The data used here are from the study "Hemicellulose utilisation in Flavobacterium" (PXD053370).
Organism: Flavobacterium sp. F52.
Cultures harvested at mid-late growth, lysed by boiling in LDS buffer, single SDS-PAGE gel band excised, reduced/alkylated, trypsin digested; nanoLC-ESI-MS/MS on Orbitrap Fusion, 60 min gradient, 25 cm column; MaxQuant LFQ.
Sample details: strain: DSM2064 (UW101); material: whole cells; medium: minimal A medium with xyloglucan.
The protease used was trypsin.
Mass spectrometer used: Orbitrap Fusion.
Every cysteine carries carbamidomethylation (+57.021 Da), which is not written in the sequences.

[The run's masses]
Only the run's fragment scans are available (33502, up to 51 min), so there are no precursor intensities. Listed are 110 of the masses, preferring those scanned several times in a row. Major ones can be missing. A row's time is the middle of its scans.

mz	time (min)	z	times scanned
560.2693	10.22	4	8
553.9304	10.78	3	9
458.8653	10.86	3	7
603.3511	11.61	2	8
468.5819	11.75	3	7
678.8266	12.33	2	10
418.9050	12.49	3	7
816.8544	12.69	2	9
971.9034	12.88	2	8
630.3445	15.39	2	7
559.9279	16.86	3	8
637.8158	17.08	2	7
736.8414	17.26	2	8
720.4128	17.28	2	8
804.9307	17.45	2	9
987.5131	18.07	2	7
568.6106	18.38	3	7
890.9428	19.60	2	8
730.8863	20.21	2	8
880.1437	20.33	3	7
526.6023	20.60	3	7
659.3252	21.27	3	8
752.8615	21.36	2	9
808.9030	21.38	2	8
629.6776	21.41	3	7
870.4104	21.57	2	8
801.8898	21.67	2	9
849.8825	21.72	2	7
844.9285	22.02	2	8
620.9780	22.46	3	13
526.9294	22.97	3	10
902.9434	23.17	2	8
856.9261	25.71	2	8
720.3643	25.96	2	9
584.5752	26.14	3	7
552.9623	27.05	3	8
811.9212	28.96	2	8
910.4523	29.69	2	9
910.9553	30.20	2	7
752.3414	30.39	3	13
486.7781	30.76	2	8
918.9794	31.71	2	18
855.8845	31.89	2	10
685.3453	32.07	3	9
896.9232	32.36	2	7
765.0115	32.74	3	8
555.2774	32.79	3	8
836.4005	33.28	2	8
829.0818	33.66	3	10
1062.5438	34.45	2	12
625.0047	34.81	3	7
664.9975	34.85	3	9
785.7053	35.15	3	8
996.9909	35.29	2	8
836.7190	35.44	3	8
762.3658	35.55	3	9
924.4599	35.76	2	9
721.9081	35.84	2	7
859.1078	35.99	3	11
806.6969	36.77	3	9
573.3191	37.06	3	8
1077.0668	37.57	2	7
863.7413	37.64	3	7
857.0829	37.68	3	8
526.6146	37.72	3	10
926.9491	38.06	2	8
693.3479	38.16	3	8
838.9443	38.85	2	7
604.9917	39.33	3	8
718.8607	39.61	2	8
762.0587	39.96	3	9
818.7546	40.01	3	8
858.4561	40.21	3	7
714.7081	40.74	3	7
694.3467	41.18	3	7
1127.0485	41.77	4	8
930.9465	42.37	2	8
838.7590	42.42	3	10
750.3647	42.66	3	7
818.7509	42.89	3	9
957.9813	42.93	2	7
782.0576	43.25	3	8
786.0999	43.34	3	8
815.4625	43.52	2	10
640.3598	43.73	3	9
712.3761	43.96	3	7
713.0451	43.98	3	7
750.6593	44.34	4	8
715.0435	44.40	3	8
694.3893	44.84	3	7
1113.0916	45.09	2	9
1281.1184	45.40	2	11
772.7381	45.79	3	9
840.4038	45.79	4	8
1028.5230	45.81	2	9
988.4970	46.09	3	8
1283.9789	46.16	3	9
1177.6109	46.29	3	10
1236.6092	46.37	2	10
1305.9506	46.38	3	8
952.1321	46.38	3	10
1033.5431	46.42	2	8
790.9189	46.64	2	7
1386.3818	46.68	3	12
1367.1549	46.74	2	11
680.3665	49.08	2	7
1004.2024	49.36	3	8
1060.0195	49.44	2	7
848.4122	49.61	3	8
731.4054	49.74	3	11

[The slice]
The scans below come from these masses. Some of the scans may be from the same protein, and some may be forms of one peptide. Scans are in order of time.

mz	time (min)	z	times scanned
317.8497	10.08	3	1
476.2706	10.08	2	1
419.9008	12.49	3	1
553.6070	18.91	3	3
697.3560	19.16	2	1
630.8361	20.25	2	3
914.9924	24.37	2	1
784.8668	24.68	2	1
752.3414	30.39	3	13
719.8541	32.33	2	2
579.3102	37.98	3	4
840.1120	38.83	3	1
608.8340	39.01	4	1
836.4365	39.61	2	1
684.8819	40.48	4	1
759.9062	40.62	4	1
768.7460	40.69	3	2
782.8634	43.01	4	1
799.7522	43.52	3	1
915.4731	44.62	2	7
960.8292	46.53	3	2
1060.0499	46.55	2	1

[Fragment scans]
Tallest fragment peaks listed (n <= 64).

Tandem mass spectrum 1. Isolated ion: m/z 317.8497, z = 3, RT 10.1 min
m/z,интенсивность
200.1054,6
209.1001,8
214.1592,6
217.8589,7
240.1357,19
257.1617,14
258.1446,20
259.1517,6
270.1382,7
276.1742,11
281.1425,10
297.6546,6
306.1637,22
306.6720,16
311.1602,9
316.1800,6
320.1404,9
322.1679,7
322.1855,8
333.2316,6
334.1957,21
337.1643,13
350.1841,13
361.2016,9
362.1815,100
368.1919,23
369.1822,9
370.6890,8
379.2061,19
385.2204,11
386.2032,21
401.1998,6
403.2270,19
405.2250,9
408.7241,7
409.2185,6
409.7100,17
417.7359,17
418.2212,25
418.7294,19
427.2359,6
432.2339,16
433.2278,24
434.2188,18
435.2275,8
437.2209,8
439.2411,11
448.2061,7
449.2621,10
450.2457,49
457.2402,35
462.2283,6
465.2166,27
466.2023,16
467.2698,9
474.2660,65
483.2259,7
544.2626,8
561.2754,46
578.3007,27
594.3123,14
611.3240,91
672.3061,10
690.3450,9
Call: VQIHAQQK
Posterior probability: 90%
Lower-ranked matches: nothing close
What each peak is: 611.3240 is y5, 474.2660 is y4, 450.2457 is int(QIHA), 457.2402 is y4-NH3, 418.2212 is y7-NH3^2, 306.1637 is y5^2, 386.2032 is y3-NH3, 258.1446 is y2-NH3, 403.2270 is y3, 379.2061 is int(QIH), 257.1617 is y2-H2O, 337.1643 is int(HAQ), 385.2204 is y3-H2O, 322.1855 is int(IHA), 297.6546 is y5-NH3^2

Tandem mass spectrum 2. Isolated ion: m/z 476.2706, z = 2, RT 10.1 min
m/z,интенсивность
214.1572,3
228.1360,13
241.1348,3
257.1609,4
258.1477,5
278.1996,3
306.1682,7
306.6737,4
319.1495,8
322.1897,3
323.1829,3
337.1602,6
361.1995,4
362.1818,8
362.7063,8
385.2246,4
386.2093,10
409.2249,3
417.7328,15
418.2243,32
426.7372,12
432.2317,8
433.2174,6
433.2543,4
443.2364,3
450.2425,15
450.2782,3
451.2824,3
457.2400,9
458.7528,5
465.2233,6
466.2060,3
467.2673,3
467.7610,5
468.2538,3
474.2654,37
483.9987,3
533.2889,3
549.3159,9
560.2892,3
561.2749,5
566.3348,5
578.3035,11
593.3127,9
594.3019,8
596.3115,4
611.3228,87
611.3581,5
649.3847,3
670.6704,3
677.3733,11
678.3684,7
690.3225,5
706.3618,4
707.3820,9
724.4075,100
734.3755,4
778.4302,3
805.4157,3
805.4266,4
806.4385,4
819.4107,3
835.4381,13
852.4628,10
The same neutral mass as scan 1, in a different charge state and at about the same time. Shared peaks include scan 1's y4, y5 and y5^2.
Call: VQIHAQQK
Posterior probability: 99%
Lower-ranked matches: nothing close
What each peak is: 724.4075 is y6, 611.3228 is y5, 474.2654 is y4, 418.2243 is y7-NH3^2, 450.2425 is int(QIHA), 835.4381 is y7-NH3, 228.1360 is b2, 426.7372 is y7^2, 677.3733 is b6, 386.2093 is y3-NH3, 852.4628 is y7, 707.3820 is y6-NH3, 457.2400 is y4-NH3, 549.3159 is b5, 362.7063 is y6^2, 594.3019 is y5-NH3, 306.1682 is y5^2, 337.1602 is int(HAQ), 467.7610 is p-NH3^2, 258.1477 is y2-NH3, 805.4266 is b7, 257.1609 is y2-H2O, 467.2673 is p-H2O^2

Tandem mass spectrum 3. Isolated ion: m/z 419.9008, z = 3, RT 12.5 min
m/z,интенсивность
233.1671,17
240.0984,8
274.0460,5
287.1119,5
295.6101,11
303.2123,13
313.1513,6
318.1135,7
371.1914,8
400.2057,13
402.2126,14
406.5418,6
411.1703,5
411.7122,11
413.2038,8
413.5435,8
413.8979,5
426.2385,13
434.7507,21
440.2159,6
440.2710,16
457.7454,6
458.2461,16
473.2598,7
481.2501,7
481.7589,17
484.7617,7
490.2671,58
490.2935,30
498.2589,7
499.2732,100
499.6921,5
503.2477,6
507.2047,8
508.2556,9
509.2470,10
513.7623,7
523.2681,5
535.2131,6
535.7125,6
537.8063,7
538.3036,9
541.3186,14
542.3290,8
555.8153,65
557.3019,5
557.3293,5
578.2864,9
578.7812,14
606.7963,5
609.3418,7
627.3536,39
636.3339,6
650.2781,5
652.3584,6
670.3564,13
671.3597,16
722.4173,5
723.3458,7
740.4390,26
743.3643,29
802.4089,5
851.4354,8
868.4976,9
Call: FIEQIHSQKK
Posterior probability: 99%
Lower-ranked matches: nothing close
What each peak is: 499.2732 is y8^2, 555.8153 is y9^2, 490.2671 is y8-H2O^2, 627.3536 is y5, 490.2935 is y4, 740.4390 is y6, 434.7507 is y7^2, 233.1671 is a2, 426.2385 is y7-NH3^2, 868.4976 is y7, 371.1914 is int(IEQ), 481.2501 is int(HSQK), 609.3418 is y5-H2O, 413.8979 is p-H2O^3

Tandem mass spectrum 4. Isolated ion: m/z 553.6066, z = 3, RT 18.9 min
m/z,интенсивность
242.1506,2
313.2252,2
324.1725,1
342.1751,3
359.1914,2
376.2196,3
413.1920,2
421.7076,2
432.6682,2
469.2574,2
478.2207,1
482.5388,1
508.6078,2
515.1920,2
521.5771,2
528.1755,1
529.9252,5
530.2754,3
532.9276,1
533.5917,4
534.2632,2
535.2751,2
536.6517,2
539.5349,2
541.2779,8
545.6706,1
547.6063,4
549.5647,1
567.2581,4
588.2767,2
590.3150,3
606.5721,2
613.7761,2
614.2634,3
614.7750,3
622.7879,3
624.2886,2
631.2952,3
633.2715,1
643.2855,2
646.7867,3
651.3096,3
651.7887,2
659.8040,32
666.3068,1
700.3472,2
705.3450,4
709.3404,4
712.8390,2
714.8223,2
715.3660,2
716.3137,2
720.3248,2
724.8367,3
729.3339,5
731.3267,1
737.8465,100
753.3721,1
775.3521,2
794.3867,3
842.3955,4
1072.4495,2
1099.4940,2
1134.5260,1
Call: AIGVGQYQHDVDQTK
Posterior probability: 99%
Lower-ranked matches: nothing close
What each peak is: 737.8465 is y13^2, 659.8040 is y11^2, 729.3339 is y13-NH3^2, 547.6063 is p-H2O^3, 842.3955 is y7, 709.3404 is y12^2, 567.2581 is y9^2, 705.3450 is y6, 631.2952 is y10^2, 794.3867 is y14^2, 376.2196 is y3, 342.1751 is int(GVGQ), 622.7879 is y10-NH3^2, 590.3150 is y5, 359.1914 is y3-NH3, 242.1506 is b3, 413.1920 is y7-NH3^2, 421.7076 is y7^2, 700.3472 is y12-H2O^2

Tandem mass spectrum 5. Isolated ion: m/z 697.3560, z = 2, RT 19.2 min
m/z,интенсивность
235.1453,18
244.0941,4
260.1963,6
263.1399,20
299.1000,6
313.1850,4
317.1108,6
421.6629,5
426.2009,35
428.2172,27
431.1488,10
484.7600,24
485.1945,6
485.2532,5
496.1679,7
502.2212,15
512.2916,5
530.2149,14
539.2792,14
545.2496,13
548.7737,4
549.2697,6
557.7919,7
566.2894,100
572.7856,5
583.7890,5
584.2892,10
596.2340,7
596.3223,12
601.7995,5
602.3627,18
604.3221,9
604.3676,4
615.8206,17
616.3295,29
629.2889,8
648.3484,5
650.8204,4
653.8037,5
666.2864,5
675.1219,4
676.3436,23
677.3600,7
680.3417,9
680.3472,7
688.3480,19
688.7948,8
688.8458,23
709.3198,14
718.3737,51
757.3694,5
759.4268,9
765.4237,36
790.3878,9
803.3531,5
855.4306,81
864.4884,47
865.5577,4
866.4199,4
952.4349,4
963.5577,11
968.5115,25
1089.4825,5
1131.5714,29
Call: YVYIHNADGTIK
Posterior probability: 99%
Lower-ranked matches: nothing close
What each peak is: 566.2894 is y10^2, 855.4306 is y8, 718.3737 is y7, 426.2009 is b3, 1131.5714 is y10, 428.2172 is y8^2, 968.5115 is y9, 484.7600 is y9^2, 688.8458 is p-NH3^2, 676.3436 is b5, 263.1399 is b2, 688.3480 is p-H2O^2, 235.1453 is a2, 615.8206 is y11^2, 539.2792 is b4, 604.3221 is y6, 790.3878 is b6, 260.1963 is y2, 648.3484 is a5, 244.0941 is int(ADG)

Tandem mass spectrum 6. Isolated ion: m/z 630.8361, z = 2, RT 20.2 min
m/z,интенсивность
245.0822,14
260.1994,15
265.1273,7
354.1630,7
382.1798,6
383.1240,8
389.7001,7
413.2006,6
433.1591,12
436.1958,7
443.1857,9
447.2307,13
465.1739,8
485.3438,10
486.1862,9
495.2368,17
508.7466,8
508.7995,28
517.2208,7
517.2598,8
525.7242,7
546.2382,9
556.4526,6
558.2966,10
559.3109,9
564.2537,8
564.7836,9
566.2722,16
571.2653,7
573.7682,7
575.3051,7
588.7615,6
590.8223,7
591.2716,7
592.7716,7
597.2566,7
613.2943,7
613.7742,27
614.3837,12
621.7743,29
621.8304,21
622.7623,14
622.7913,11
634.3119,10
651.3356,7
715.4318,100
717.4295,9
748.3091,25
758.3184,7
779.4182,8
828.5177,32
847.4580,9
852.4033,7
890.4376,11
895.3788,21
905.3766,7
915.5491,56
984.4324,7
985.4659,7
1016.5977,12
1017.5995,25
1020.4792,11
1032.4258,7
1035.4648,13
Call: DETSITELKPK
Posterior probability: 99%
Lower-ranked matches: nothing close
What each peak is: 715.4318 is y6, 915.5491 is y8, 828.5177 is y7, 508.7995 is y9^2, 621.8304 is p-H2O^2, 433.1591 is b4, 1016.5977 is y9, 614.3837 is y5, 485.3438 is y4, 546.2382 is b5, 758.3184 is b7-H2O

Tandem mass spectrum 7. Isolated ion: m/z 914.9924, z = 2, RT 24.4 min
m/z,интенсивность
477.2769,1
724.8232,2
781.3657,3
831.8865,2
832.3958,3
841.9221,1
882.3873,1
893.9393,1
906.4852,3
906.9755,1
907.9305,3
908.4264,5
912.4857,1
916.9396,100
Call: NKGNLGNITSTGPVTIDK
Posterior probability: 60%
Lower-ranked matches: something else, probability 40%
What each peak is: 906.4852 is p-NH3^2, 912.4857 is b9

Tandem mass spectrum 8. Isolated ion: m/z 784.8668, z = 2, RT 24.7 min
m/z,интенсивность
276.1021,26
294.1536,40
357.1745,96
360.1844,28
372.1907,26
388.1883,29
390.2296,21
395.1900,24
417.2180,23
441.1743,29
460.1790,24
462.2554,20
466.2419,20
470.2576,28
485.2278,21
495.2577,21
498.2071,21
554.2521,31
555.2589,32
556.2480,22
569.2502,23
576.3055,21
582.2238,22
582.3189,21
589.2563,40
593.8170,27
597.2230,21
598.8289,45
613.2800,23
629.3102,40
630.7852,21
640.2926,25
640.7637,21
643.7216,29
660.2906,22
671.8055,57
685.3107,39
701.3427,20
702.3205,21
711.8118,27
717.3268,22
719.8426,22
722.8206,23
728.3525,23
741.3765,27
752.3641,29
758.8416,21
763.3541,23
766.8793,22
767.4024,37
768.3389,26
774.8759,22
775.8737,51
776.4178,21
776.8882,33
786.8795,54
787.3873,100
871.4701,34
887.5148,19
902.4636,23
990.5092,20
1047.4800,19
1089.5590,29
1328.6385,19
Call: NIELSDNTLQM(ox)M(ox)K
Posterior probability: 90%
Lower-ranked matches: nothing close
What each peak is: 357.1745 is b3, 775.8737 is p-H2O^2, 294.1536 is y2, 470.2576 is b4, 768.3389 is b7-H2O, 569.2502 is y4, 498.2071 is y8-NH3^2

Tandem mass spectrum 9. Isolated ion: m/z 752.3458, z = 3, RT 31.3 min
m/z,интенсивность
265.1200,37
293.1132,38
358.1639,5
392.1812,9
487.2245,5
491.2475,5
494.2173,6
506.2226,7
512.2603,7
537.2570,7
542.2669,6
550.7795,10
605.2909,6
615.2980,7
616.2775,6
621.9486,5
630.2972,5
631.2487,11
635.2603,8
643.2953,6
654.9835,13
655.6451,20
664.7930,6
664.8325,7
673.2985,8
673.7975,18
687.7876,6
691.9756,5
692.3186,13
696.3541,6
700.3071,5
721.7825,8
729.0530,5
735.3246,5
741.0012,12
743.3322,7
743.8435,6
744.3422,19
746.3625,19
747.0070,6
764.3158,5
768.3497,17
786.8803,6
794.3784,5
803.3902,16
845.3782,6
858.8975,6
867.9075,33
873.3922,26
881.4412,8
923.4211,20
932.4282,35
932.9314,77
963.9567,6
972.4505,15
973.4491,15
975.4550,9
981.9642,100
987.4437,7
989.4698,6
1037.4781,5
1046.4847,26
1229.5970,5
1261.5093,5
Call: YEVEENYVEKVETMEHAR
Posterior probability: 99%
Lower-ranked matches: nothing close
What each peak is: 981.9642 is y16^2, 932.9314 is y15^2 isotope, 293.1132 is b2, 265.1200 is a2, 932.4282 is y15^2, 867.9075 is y14^2, 873.3922 is y7, 1046.4847 is y17^2, 923.4211 is y15-H2O^2, 744.3422 is y6, 746.3625 is y12^2, 803.3902 is y13^2, 973.4491 is y16-NH3^2, 972.4505 is y8, 550.7795 is y9^2, 392.1812 is b3, 512.2603 is y4, 664.8325 is y11^2, 506.2226 is int(ENYV), 615.2980 is y10^2, 542.2669 is y9-NH3^2, 858.8975 is y14-H2O^2, 643.2953 is y5, 1037.4781 is y17-H2O^2, 1229.5970 is y10, 764.3158 is b6, 794.3784 is y13-H2O^2
Looks chimeric with: LDHSEGSFDSADLIYGGDTQK (3+), giving 491.2475 is y4, 605.2909 is y6, 768.3497 is y7, 881.4412 is y8

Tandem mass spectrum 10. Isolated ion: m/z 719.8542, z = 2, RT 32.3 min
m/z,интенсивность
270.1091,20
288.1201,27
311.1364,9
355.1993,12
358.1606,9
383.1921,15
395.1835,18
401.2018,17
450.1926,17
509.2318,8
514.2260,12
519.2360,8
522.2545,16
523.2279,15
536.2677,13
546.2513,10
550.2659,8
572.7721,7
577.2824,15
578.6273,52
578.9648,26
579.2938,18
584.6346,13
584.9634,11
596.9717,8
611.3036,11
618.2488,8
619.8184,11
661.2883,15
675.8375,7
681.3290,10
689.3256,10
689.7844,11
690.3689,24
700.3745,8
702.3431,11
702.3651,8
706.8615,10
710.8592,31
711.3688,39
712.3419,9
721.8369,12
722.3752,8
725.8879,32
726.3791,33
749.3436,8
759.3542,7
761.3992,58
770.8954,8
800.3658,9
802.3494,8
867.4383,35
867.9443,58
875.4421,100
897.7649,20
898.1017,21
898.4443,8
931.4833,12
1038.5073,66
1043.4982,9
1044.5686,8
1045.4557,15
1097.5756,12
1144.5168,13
Call: AESLYNALDESVK
Posterior probability: 99%
Lower-ranked matches: nothing close
What each peak is: 875.4421 is y8, 1038.5073 is y9, 761.3992 is y7, 710.8592 is p-H2O^2, 288.1201 is b3, 690.3689 is y6, 270.1091 is b3-H2O, 401.2018 is b4, 661.2883 is b6-NH3, 577.2824 is y5, 383.1921 is b4-H2O, 611.3036 is y11-NH3^2, 619.8184 is y11^2, 546.2513 is b5-H2O, 358.1606 is int(LDE), 749.3436 is b7

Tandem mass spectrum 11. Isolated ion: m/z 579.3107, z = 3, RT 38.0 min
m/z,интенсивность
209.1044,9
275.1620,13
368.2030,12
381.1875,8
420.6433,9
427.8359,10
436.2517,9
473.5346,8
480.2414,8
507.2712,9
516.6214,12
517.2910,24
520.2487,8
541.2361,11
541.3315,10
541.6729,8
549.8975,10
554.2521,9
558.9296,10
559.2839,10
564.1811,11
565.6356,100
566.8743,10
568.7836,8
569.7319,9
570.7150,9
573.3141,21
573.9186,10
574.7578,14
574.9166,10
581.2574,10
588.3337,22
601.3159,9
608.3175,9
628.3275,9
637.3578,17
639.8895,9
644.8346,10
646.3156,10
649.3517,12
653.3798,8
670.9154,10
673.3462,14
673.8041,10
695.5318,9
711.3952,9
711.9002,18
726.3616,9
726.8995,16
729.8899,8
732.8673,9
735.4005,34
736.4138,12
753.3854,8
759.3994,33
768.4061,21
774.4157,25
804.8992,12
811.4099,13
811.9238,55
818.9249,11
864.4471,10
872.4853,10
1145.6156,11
Call: ISDFKPAIEFAIQEK
Posterior probability: 99%
Lower-ranked matches: nothing close
What each peak is: 811.9238 is y14^2, 735.4005 is y6, 759.3994 is b7, 517.2910 is y4, 588.3337 is y5, 768.4061 is y13^2, 573.3141 is y10^2, 637.3578 is y11^2, 368.2030 is y6^2, 1145.6156 is y10, 864.4471 is y7, 872.4853 is b8, 601.3159 is b11-H2O^2

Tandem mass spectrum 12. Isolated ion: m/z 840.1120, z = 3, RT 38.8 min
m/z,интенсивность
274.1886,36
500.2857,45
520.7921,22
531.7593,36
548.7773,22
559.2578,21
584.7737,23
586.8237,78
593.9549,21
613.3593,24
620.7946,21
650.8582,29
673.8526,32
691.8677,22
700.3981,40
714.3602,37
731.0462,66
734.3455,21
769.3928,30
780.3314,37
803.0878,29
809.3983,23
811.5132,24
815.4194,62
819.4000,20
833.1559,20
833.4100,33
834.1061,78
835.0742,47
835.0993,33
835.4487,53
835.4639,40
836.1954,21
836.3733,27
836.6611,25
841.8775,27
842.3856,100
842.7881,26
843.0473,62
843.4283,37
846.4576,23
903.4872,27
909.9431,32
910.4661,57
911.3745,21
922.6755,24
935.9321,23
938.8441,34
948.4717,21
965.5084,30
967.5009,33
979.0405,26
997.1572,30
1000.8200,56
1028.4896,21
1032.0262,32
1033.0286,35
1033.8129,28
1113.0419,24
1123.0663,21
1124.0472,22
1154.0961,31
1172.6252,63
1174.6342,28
Call: LVDKEENSFVGKPLFDSLPEVR
Posterior probability: 99%
Lower-ranked matches: nothing close
What each peak is: 834.1061 is p-H2O^3, 586.8237 is y10^2, 731.0462 is y19^3, 1172.6252 is y10, 815.4194 is y7, 500.2857 is y4, 700.3981 is y6, 714.3602 is b6, 531.7593 is b9^2, 274.1886 is y2, 967.5009 is y17^2, 1032.0262 is y18^2, 673.8526 is b12^2, 769.3928 is y20^3, 650.8582 is y11^2, 613.3593 is y5, 1123.0663 is b20^2

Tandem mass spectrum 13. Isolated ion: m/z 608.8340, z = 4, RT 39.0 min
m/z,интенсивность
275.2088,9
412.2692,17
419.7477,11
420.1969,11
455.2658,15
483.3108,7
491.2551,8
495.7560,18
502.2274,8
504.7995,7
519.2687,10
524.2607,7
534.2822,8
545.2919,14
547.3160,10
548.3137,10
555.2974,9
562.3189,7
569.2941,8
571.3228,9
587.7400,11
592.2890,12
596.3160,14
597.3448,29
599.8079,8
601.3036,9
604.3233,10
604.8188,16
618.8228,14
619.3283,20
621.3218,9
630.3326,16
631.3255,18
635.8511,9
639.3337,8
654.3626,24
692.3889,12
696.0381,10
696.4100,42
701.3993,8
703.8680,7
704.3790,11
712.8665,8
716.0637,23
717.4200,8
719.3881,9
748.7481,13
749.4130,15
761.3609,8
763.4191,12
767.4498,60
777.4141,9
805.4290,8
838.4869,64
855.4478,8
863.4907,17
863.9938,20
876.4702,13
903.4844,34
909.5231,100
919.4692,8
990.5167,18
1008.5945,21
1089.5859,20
Call: STVANPHPIFVNFVAAAVNAHKK
Posterior probability: 99%
Lower-ranked matches: nothing close
What each peak is: 909.5231 is y9, 838.4869 is y8, 767.4498 is y7, 696.4100 is y6, 597.3448 is y5, 1008.5945 is y10, 863.9938 is y16^2 isotope, 412.2692 is y3, 863.4907 is y16^2, 630.3326 is b12-H2O^2, 455.2658 is y9^2, 748.7481 is y21^3, 419.7477 is y8^2, 420.1969 is int(ANPH), 571.3228 is int(PIFVN), 275.2088 is y2, 639.3337 is b12^2, 712.8665 is b13^2, 504.7995 is y10^2, 524.2607 is b10-NH3^2, 703.8680 is b13-H2O^2

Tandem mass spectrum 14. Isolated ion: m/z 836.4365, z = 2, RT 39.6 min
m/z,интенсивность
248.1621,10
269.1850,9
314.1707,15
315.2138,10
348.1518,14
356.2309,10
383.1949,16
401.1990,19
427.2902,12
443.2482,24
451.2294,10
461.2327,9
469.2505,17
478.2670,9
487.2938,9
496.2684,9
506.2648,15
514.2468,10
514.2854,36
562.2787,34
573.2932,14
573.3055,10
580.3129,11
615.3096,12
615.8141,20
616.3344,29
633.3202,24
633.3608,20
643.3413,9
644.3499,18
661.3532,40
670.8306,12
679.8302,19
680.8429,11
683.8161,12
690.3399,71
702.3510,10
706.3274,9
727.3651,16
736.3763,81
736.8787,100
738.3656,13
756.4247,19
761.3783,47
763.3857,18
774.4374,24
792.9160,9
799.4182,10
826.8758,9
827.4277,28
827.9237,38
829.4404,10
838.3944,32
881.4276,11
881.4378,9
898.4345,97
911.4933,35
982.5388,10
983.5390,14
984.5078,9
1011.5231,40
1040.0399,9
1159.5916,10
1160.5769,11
Call: SILEAFIHAGAANETK
Posterior probability: 99%
Lower-ranked matches: nothing close
What each peak is: 736.8787 is y14^2 isotope, 898.4345 is y9, 736.3763 is y14^2, 690.3399 is y7, 761.3783 is y8, 661.3532 is b6, 1011.5231 is y10, 827.9237 is p-NH3^2, 514.2854 is b5, 911.4933 is b8, 562.2787 is y5, 827.4277 is p-H2O^2, 774.4374 is b7, 633.3202 is y6, 443.2482 is b4, 633.3608 is a6, 756.4247 is b7-H2O, 679.8302 is y13^2, 763.3857 is b15^2, 469.2505 is int(AFIH), 727.3651 is y14-H2O^2, 506.2648 is y10^2, 314.1707 is int(LEA), 348.1518 is int(EAF), 670.8306 is y13-H2O^2, 615.3096 is y12^2, 982.5388 is b9, 248.1621 is y2, 643.3413 is b6-H2O, 792.9160 is y15^2, 496.2684 is b5-H2O

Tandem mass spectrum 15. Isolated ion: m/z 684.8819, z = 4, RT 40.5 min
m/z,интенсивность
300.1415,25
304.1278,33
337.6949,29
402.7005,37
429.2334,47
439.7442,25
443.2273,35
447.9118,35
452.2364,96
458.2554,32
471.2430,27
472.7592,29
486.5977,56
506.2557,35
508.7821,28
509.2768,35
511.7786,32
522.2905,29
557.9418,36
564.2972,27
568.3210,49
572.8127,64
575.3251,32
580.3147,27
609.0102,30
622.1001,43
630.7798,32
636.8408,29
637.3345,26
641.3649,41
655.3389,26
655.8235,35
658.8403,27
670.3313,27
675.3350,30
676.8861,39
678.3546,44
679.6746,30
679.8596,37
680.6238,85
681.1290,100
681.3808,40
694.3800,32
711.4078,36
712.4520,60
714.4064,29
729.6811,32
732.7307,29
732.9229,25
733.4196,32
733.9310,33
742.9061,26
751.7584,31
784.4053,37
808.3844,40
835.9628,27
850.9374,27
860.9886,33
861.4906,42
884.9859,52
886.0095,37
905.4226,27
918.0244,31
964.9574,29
Call: ESIHLHSVIQQIAYNYKPLLLEK
Posterior probability: 90%
Lower-ranked matches: nothing close
What each peak is: 452.2364 is b8^2, 680.6238 is p-NH3^4, 572.8127 is b10^2, 712.4520 is y6, 861.4906 is y14^2 isotope, 402.7005 is b7^2, 443.2273 is b8-H2O^2, 860.9886 is y14^2, 733.4196 is y12^2 isotope, 636.8408 is b11^2, 508.7821 is b9^2, 580.3147 is b5, 564.2972 is b10-NH3^2, 732.9229 is y12^2

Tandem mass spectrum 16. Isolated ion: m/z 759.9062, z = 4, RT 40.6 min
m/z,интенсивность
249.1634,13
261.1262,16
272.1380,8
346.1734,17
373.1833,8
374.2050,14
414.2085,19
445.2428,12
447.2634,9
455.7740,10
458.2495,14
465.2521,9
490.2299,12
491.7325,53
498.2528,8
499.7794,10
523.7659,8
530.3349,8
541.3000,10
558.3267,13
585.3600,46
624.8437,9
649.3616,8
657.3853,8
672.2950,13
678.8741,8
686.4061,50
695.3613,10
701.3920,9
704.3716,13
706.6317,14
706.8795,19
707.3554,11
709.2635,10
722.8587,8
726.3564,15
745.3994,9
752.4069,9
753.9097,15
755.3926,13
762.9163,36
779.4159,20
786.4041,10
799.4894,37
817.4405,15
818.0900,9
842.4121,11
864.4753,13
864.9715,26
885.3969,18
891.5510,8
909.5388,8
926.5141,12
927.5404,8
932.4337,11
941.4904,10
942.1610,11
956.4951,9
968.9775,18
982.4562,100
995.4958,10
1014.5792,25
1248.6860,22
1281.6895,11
Call: TLPYIALVTKPGVTMADLGIPDDNEHKK
Posterior probability: 90%
Lower-ranked matches: nothing close
What each peak is: 982.4562 is y8, 491.7325 is y8^2, 885.3969 is y7, 968.9775 is y18^2, 726.3564 is y13^2, 374.2050 is int(LPY), 755.3926 is p-H2O^4, 558.3267 is int(PYIAL), 445.2428 is int(PYIA), 842.4121 is y15^2, 1281.6895 is y24^2, 941.4904 is y26^3, 541.3000 is y4

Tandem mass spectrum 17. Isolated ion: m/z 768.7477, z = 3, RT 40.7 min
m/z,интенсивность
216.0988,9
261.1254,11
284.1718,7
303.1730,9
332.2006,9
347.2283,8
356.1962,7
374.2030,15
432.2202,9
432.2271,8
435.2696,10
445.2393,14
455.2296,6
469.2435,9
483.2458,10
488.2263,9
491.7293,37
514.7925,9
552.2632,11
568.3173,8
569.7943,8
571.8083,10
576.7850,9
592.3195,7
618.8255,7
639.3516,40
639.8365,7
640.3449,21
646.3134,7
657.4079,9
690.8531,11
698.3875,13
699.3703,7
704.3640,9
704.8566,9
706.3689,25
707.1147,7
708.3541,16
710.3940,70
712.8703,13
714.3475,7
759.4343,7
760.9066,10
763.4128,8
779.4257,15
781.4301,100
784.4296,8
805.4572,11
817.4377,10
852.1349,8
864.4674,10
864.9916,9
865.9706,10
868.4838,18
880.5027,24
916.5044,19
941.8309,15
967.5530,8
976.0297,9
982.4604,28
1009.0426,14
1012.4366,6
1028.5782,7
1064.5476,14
Compared with scan 13, the neutral mass is about 128.09 Da lighter. Shared peaks include that scan's b13^2. Shifted by that mass: that scan's y6 to 568.3173 (y5 here), y7 to 639.3516 (y6 here), y8 to 710.3940 (y7 here), y9 to 781.4301 (y8 here), y10 to 880.5027 (y9 here).
Call: STVANPHPIFVNFVAAAVNAHK
Posterior probability: 90%
Lower-ranked matches: nothing close
What each peak is: 781.4301 is y8, 710.3940 is y7, 639.3516 is y6, 880.5027 is y9, 916.5044 is y17^2, 1009.0426 is y19^2, 1064.5476 is b10, 712.8703 is b13^2, 704.3640 is b13-NH3^2, 469.2435 is y4, 568.3173 is y5, 432.2271 is int(NFVA), 592.3195 is int(PHPIF), 284.1718 is y2, 455.2296 is b5-H2O

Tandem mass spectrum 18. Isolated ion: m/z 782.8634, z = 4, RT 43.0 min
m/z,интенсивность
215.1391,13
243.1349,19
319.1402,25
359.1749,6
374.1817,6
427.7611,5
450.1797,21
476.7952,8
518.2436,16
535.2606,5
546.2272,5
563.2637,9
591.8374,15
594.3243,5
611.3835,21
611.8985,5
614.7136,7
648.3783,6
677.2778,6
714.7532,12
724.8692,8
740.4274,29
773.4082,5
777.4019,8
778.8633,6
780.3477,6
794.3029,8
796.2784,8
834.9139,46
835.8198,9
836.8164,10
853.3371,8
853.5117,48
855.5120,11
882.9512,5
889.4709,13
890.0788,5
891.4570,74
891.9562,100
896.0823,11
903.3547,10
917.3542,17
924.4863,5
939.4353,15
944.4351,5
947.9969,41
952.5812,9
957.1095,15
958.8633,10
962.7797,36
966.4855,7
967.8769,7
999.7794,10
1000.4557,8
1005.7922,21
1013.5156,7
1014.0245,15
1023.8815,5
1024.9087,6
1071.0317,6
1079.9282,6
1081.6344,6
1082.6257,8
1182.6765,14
Call: IEAEEDEDEEHTENYITEVIETHLIK
Posterior probability: 90%
Lower-ranked matches: nothing close
What each peak is: 853.5117 is y7, 962.7797 is y24^3, 740.4274 is y6, 611.3835 is y5, 1005.7922 is y25^3, 243.1349 is b2, 917.3542 is b15^2, 591.8374 is y10^2, 1182.6765 is y10, 215.1391 is a2, 896.0823 is y22^3, 835.8198 is b14^2, 952.5812 is y8, 476.7952 is y8^2, 1081.6344 is y9, 1079.9282 is b18-H2O^2, 648.3783 is y11^2

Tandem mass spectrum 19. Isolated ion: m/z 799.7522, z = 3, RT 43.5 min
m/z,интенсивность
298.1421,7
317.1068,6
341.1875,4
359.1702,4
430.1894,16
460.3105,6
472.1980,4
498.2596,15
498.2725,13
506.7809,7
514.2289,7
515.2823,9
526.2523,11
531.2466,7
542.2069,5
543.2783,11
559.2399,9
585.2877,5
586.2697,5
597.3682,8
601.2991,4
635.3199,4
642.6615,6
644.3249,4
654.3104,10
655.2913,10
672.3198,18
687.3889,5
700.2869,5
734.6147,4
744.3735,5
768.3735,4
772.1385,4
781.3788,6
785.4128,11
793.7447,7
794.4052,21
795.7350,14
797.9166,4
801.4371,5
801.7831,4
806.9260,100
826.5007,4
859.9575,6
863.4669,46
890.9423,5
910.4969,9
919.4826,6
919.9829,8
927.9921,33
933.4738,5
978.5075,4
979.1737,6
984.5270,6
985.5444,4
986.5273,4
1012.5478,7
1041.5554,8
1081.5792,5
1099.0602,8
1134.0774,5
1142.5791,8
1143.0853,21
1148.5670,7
Call: ISDNLELPIENFWQTHVTLK
Posterior probability: 99%
Lower-ranked matches: nothing close
What each peak is: 806.9260 is y13^2, 863.4669 is y14^2, 927.9921 is y15^2, 1143.0853 is y19^2 isotope, 672.3198 is b6, 430.1894 is b4, 498.2725 is y8-NH3^2, 543.2783 is b5, 785.4128 is b7, 526.2523 is b5-NH3, 654.3104 is b6-H2O, 655.2913 is b6-NH3, 515.2823 is a5, 1099.0602 is y18^2, 1041.5554 is y17^2, 1142.5791 is y19^2, 919.9829 is y15-NH3^2 isotope, 597.3682 is y5, 1012.5478 is y8, 506.7809 is y8^2, 793.7447 is p-H2O^3, 298.1421 is b3-H2O, 984.5270 is y16^2, 919.4826 is y15-NH3^2, 460.3105 is y4, 317.1068 is int(SDN), 1134.0774 is y19-NH3^2, 797.9166 is y13-H2O^2, 768.3735 is b7-NH3, 978.5075 is b9-NH3, 601.2991 is int(PIENF), 644.3249 is a6

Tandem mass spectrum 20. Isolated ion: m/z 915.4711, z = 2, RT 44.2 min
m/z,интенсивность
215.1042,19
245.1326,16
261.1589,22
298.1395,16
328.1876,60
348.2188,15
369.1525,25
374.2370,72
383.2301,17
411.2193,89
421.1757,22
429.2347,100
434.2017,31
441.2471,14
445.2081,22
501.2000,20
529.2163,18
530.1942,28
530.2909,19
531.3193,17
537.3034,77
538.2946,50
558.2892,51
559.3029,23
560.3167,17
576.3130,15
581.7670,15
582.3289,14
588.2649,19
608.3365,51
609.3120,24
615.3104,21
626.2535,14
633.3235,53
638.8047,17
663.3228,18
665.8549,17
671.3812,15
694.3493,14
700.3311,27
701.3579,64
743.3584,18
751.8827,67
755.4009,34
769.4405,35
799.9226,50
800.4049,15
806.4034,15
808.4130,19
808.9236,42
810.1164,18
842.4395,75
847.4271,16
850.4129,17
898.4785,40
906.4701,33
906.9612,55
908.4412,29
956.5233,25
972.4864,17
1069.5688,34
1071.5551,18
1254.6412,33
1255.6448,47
Call: DVLTFGQNLSFAYINK
Posterior probability: 99%
Lower-ranked matches: nothing close
What each peak is: 429.2347 is b4, 411.2193 is b4-H2O, 537.3034 is y4, 842.4395 is y7, 374.2370 is y3, 751.8827 is y13^2, 701.3579 is y12^2, 328.1876 is b3, 906.9612 is p-NH3^2, 633.3235 is b6, 608.3365 is y5, 558.2892 is b5-H2O, 799.9226 is y14-NH3^2, 1255.6448 is y11 isotope, 1069.5688 is y9, 755.4009 is y6, 906.4701 is p-H2O^2, 1254.6412 is y11, 434.2017 is int(TFGQ), 261.1589 is y2, 615.3104 is b6-H2O, 808.4130 is y14^2, 215.1042 is b2, 743.3584 is b7-H2O, 576.3130 is b5

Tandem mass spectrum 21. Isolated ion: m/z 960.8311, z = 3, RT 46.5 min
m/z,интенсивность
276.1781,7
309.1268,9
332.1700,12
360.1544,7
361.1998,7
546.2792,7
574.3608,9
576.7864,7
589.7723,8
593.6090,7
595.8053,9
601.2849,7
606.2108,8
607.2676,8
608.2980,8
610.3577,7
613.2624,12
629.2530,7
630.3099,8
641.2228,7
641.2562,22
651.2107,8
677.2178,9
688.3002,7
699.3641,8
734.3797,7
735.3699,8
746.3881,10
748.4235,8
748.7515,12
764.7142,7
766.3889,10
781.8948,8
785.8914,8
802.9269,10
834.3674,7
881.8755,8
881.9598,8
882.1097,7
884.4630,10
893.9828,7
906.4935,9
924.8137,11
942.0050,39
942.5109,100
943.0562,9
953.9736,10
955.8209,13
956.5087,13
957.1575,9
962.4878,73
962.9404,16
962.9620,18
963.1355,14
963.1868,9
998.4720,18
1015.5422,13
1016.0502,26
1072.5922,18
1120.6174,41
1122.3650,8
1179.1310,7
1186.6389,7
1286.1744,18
Call: FYSENPLFPIANTIADINIDMIGRR
Posterior probability: 60%
Lower-ranked matches: something else, probability 40%
What each peak is: 1120.6174 is y20^2, 942.0050 is y17^2, 1016.0502 is y18^2 isotope, 641.2562 is b5, 998.4720 is b8, 956.5087 is y8-H2O, 1015.5422 is y18^2, 613.2624 is a5, 884.4630 is y16-H2O^2, 834.3674 is b7-NH3

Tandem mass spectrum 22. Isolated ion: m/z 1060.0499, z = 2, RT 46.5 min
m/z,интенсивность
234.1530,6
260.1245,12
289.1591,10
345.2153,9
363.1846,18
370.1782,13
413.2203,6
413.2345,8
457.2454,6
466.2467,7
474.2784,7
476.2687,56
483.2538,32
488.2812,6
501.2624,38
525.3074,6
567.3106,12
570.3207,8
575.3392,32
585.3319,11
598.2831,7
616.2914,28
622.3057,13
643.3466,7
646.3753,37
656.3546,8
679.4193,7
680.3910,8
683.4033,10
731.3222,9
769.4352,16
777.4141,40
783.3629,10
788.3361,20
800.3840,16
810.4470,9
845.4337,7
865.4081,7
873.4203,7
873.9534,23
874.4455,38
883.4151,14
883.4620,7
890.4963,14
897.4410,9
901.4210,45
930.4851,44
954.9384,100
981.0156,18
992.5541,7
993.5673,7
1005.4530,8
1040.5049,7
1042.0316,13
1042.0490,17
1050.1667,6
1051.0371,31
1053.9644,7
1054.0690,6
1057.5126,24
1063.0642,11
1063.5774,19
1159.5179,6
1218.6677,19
Call: GTTLGADN(deam)GLGVATIMAVLESK
Posterior probability: 98%
Lower-ranked matches: nothing close
What each peak is: 476.2687 is y4, 901.4210 is b10, 930.4851 is y19^2, 777.4141 is y7, 501.2624 is b6, 646.3753 is y6, 483.2538 is b6-H2O, 575.3392 is y5, 1051.0371 is p-H2O^2, 616.2914 is b7, 1057.5126 is b12, 873.9534 is y18^2, 788.3361 is b9, 1218.6677 is y12, 981.0156 is y20^2, 363.1846 is y3, 883.4151 is b10-H2O, 890.4963 is y8, 260.1245 is b3, 731.3222 is b8, 413.2345 is int(AVLE), 598.2831 is b7-H2O, 845.4337 is y17^2

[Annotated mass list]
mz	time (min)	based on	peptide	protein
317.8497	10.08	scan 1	VQIHAQQK	-
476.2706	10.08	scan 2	VQIHAQQK	-
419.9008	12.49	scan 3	FIEQIHSQKK	-
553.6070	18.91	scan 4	AIGVGQYQHDVDQTK	S1 motif domain-containing protein (A0ABY0LB81)
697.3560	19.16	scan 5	YVYIHNADGTIK	-
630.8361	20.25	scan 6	DETSITELKPK	-
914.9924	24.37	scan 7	NKGNLGNITSTGPVTIDK (uncertain)	-
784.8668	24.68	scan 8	NIELSDNTLQM(ox)M(ox)K	-
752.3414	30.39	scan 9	YEVEENYVEKVETMEHAR	-
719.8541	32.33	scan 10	AESLYNALDESVK	-
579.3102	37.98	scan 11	ISDFKPAIEFAIQEK	-
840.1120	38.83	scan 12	LVDKEENSFVGKPLFDSLPEVR	-
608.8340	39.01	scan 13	STVANPHPIFVNFVAAAVNAHKK	pyrG
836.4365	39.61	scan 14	SILEAFIHAGAANETK	pyrG
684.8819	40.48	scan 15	ESIHLHSVIQQIAYNYKPLLLEK	-
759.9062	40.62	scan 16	TLPYIALVTKPGVTMADLGIPDDNEHKK	Uncharacterized protein (A0A1G5C2L7)
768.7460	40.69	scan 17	STVANPHPIFVNFVAAAVNAHK	pyrG
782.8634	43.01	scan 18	IEAEEDEDEEHTENYITEVIETHLIK	-
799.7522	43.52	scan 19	ISDNLELPIENFWQTHVTLK	-
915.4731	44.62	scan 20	DVLTFGQNLSFAYINK	-
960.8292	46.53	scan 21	FYSENPLFPIANTIADINIDMIGRR (uncertain)	-
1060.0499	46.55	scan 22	GTTLGADN(deam)GLGVATIMAVLESK	-

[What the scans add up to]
- Scans 13, 14 and 17: 3 peptides of CTP synthase (pyrG, A0A444VUG9, Flavobacterium anhuiense). These scans cover residues 311-326 and 515-537 of its 537 residues.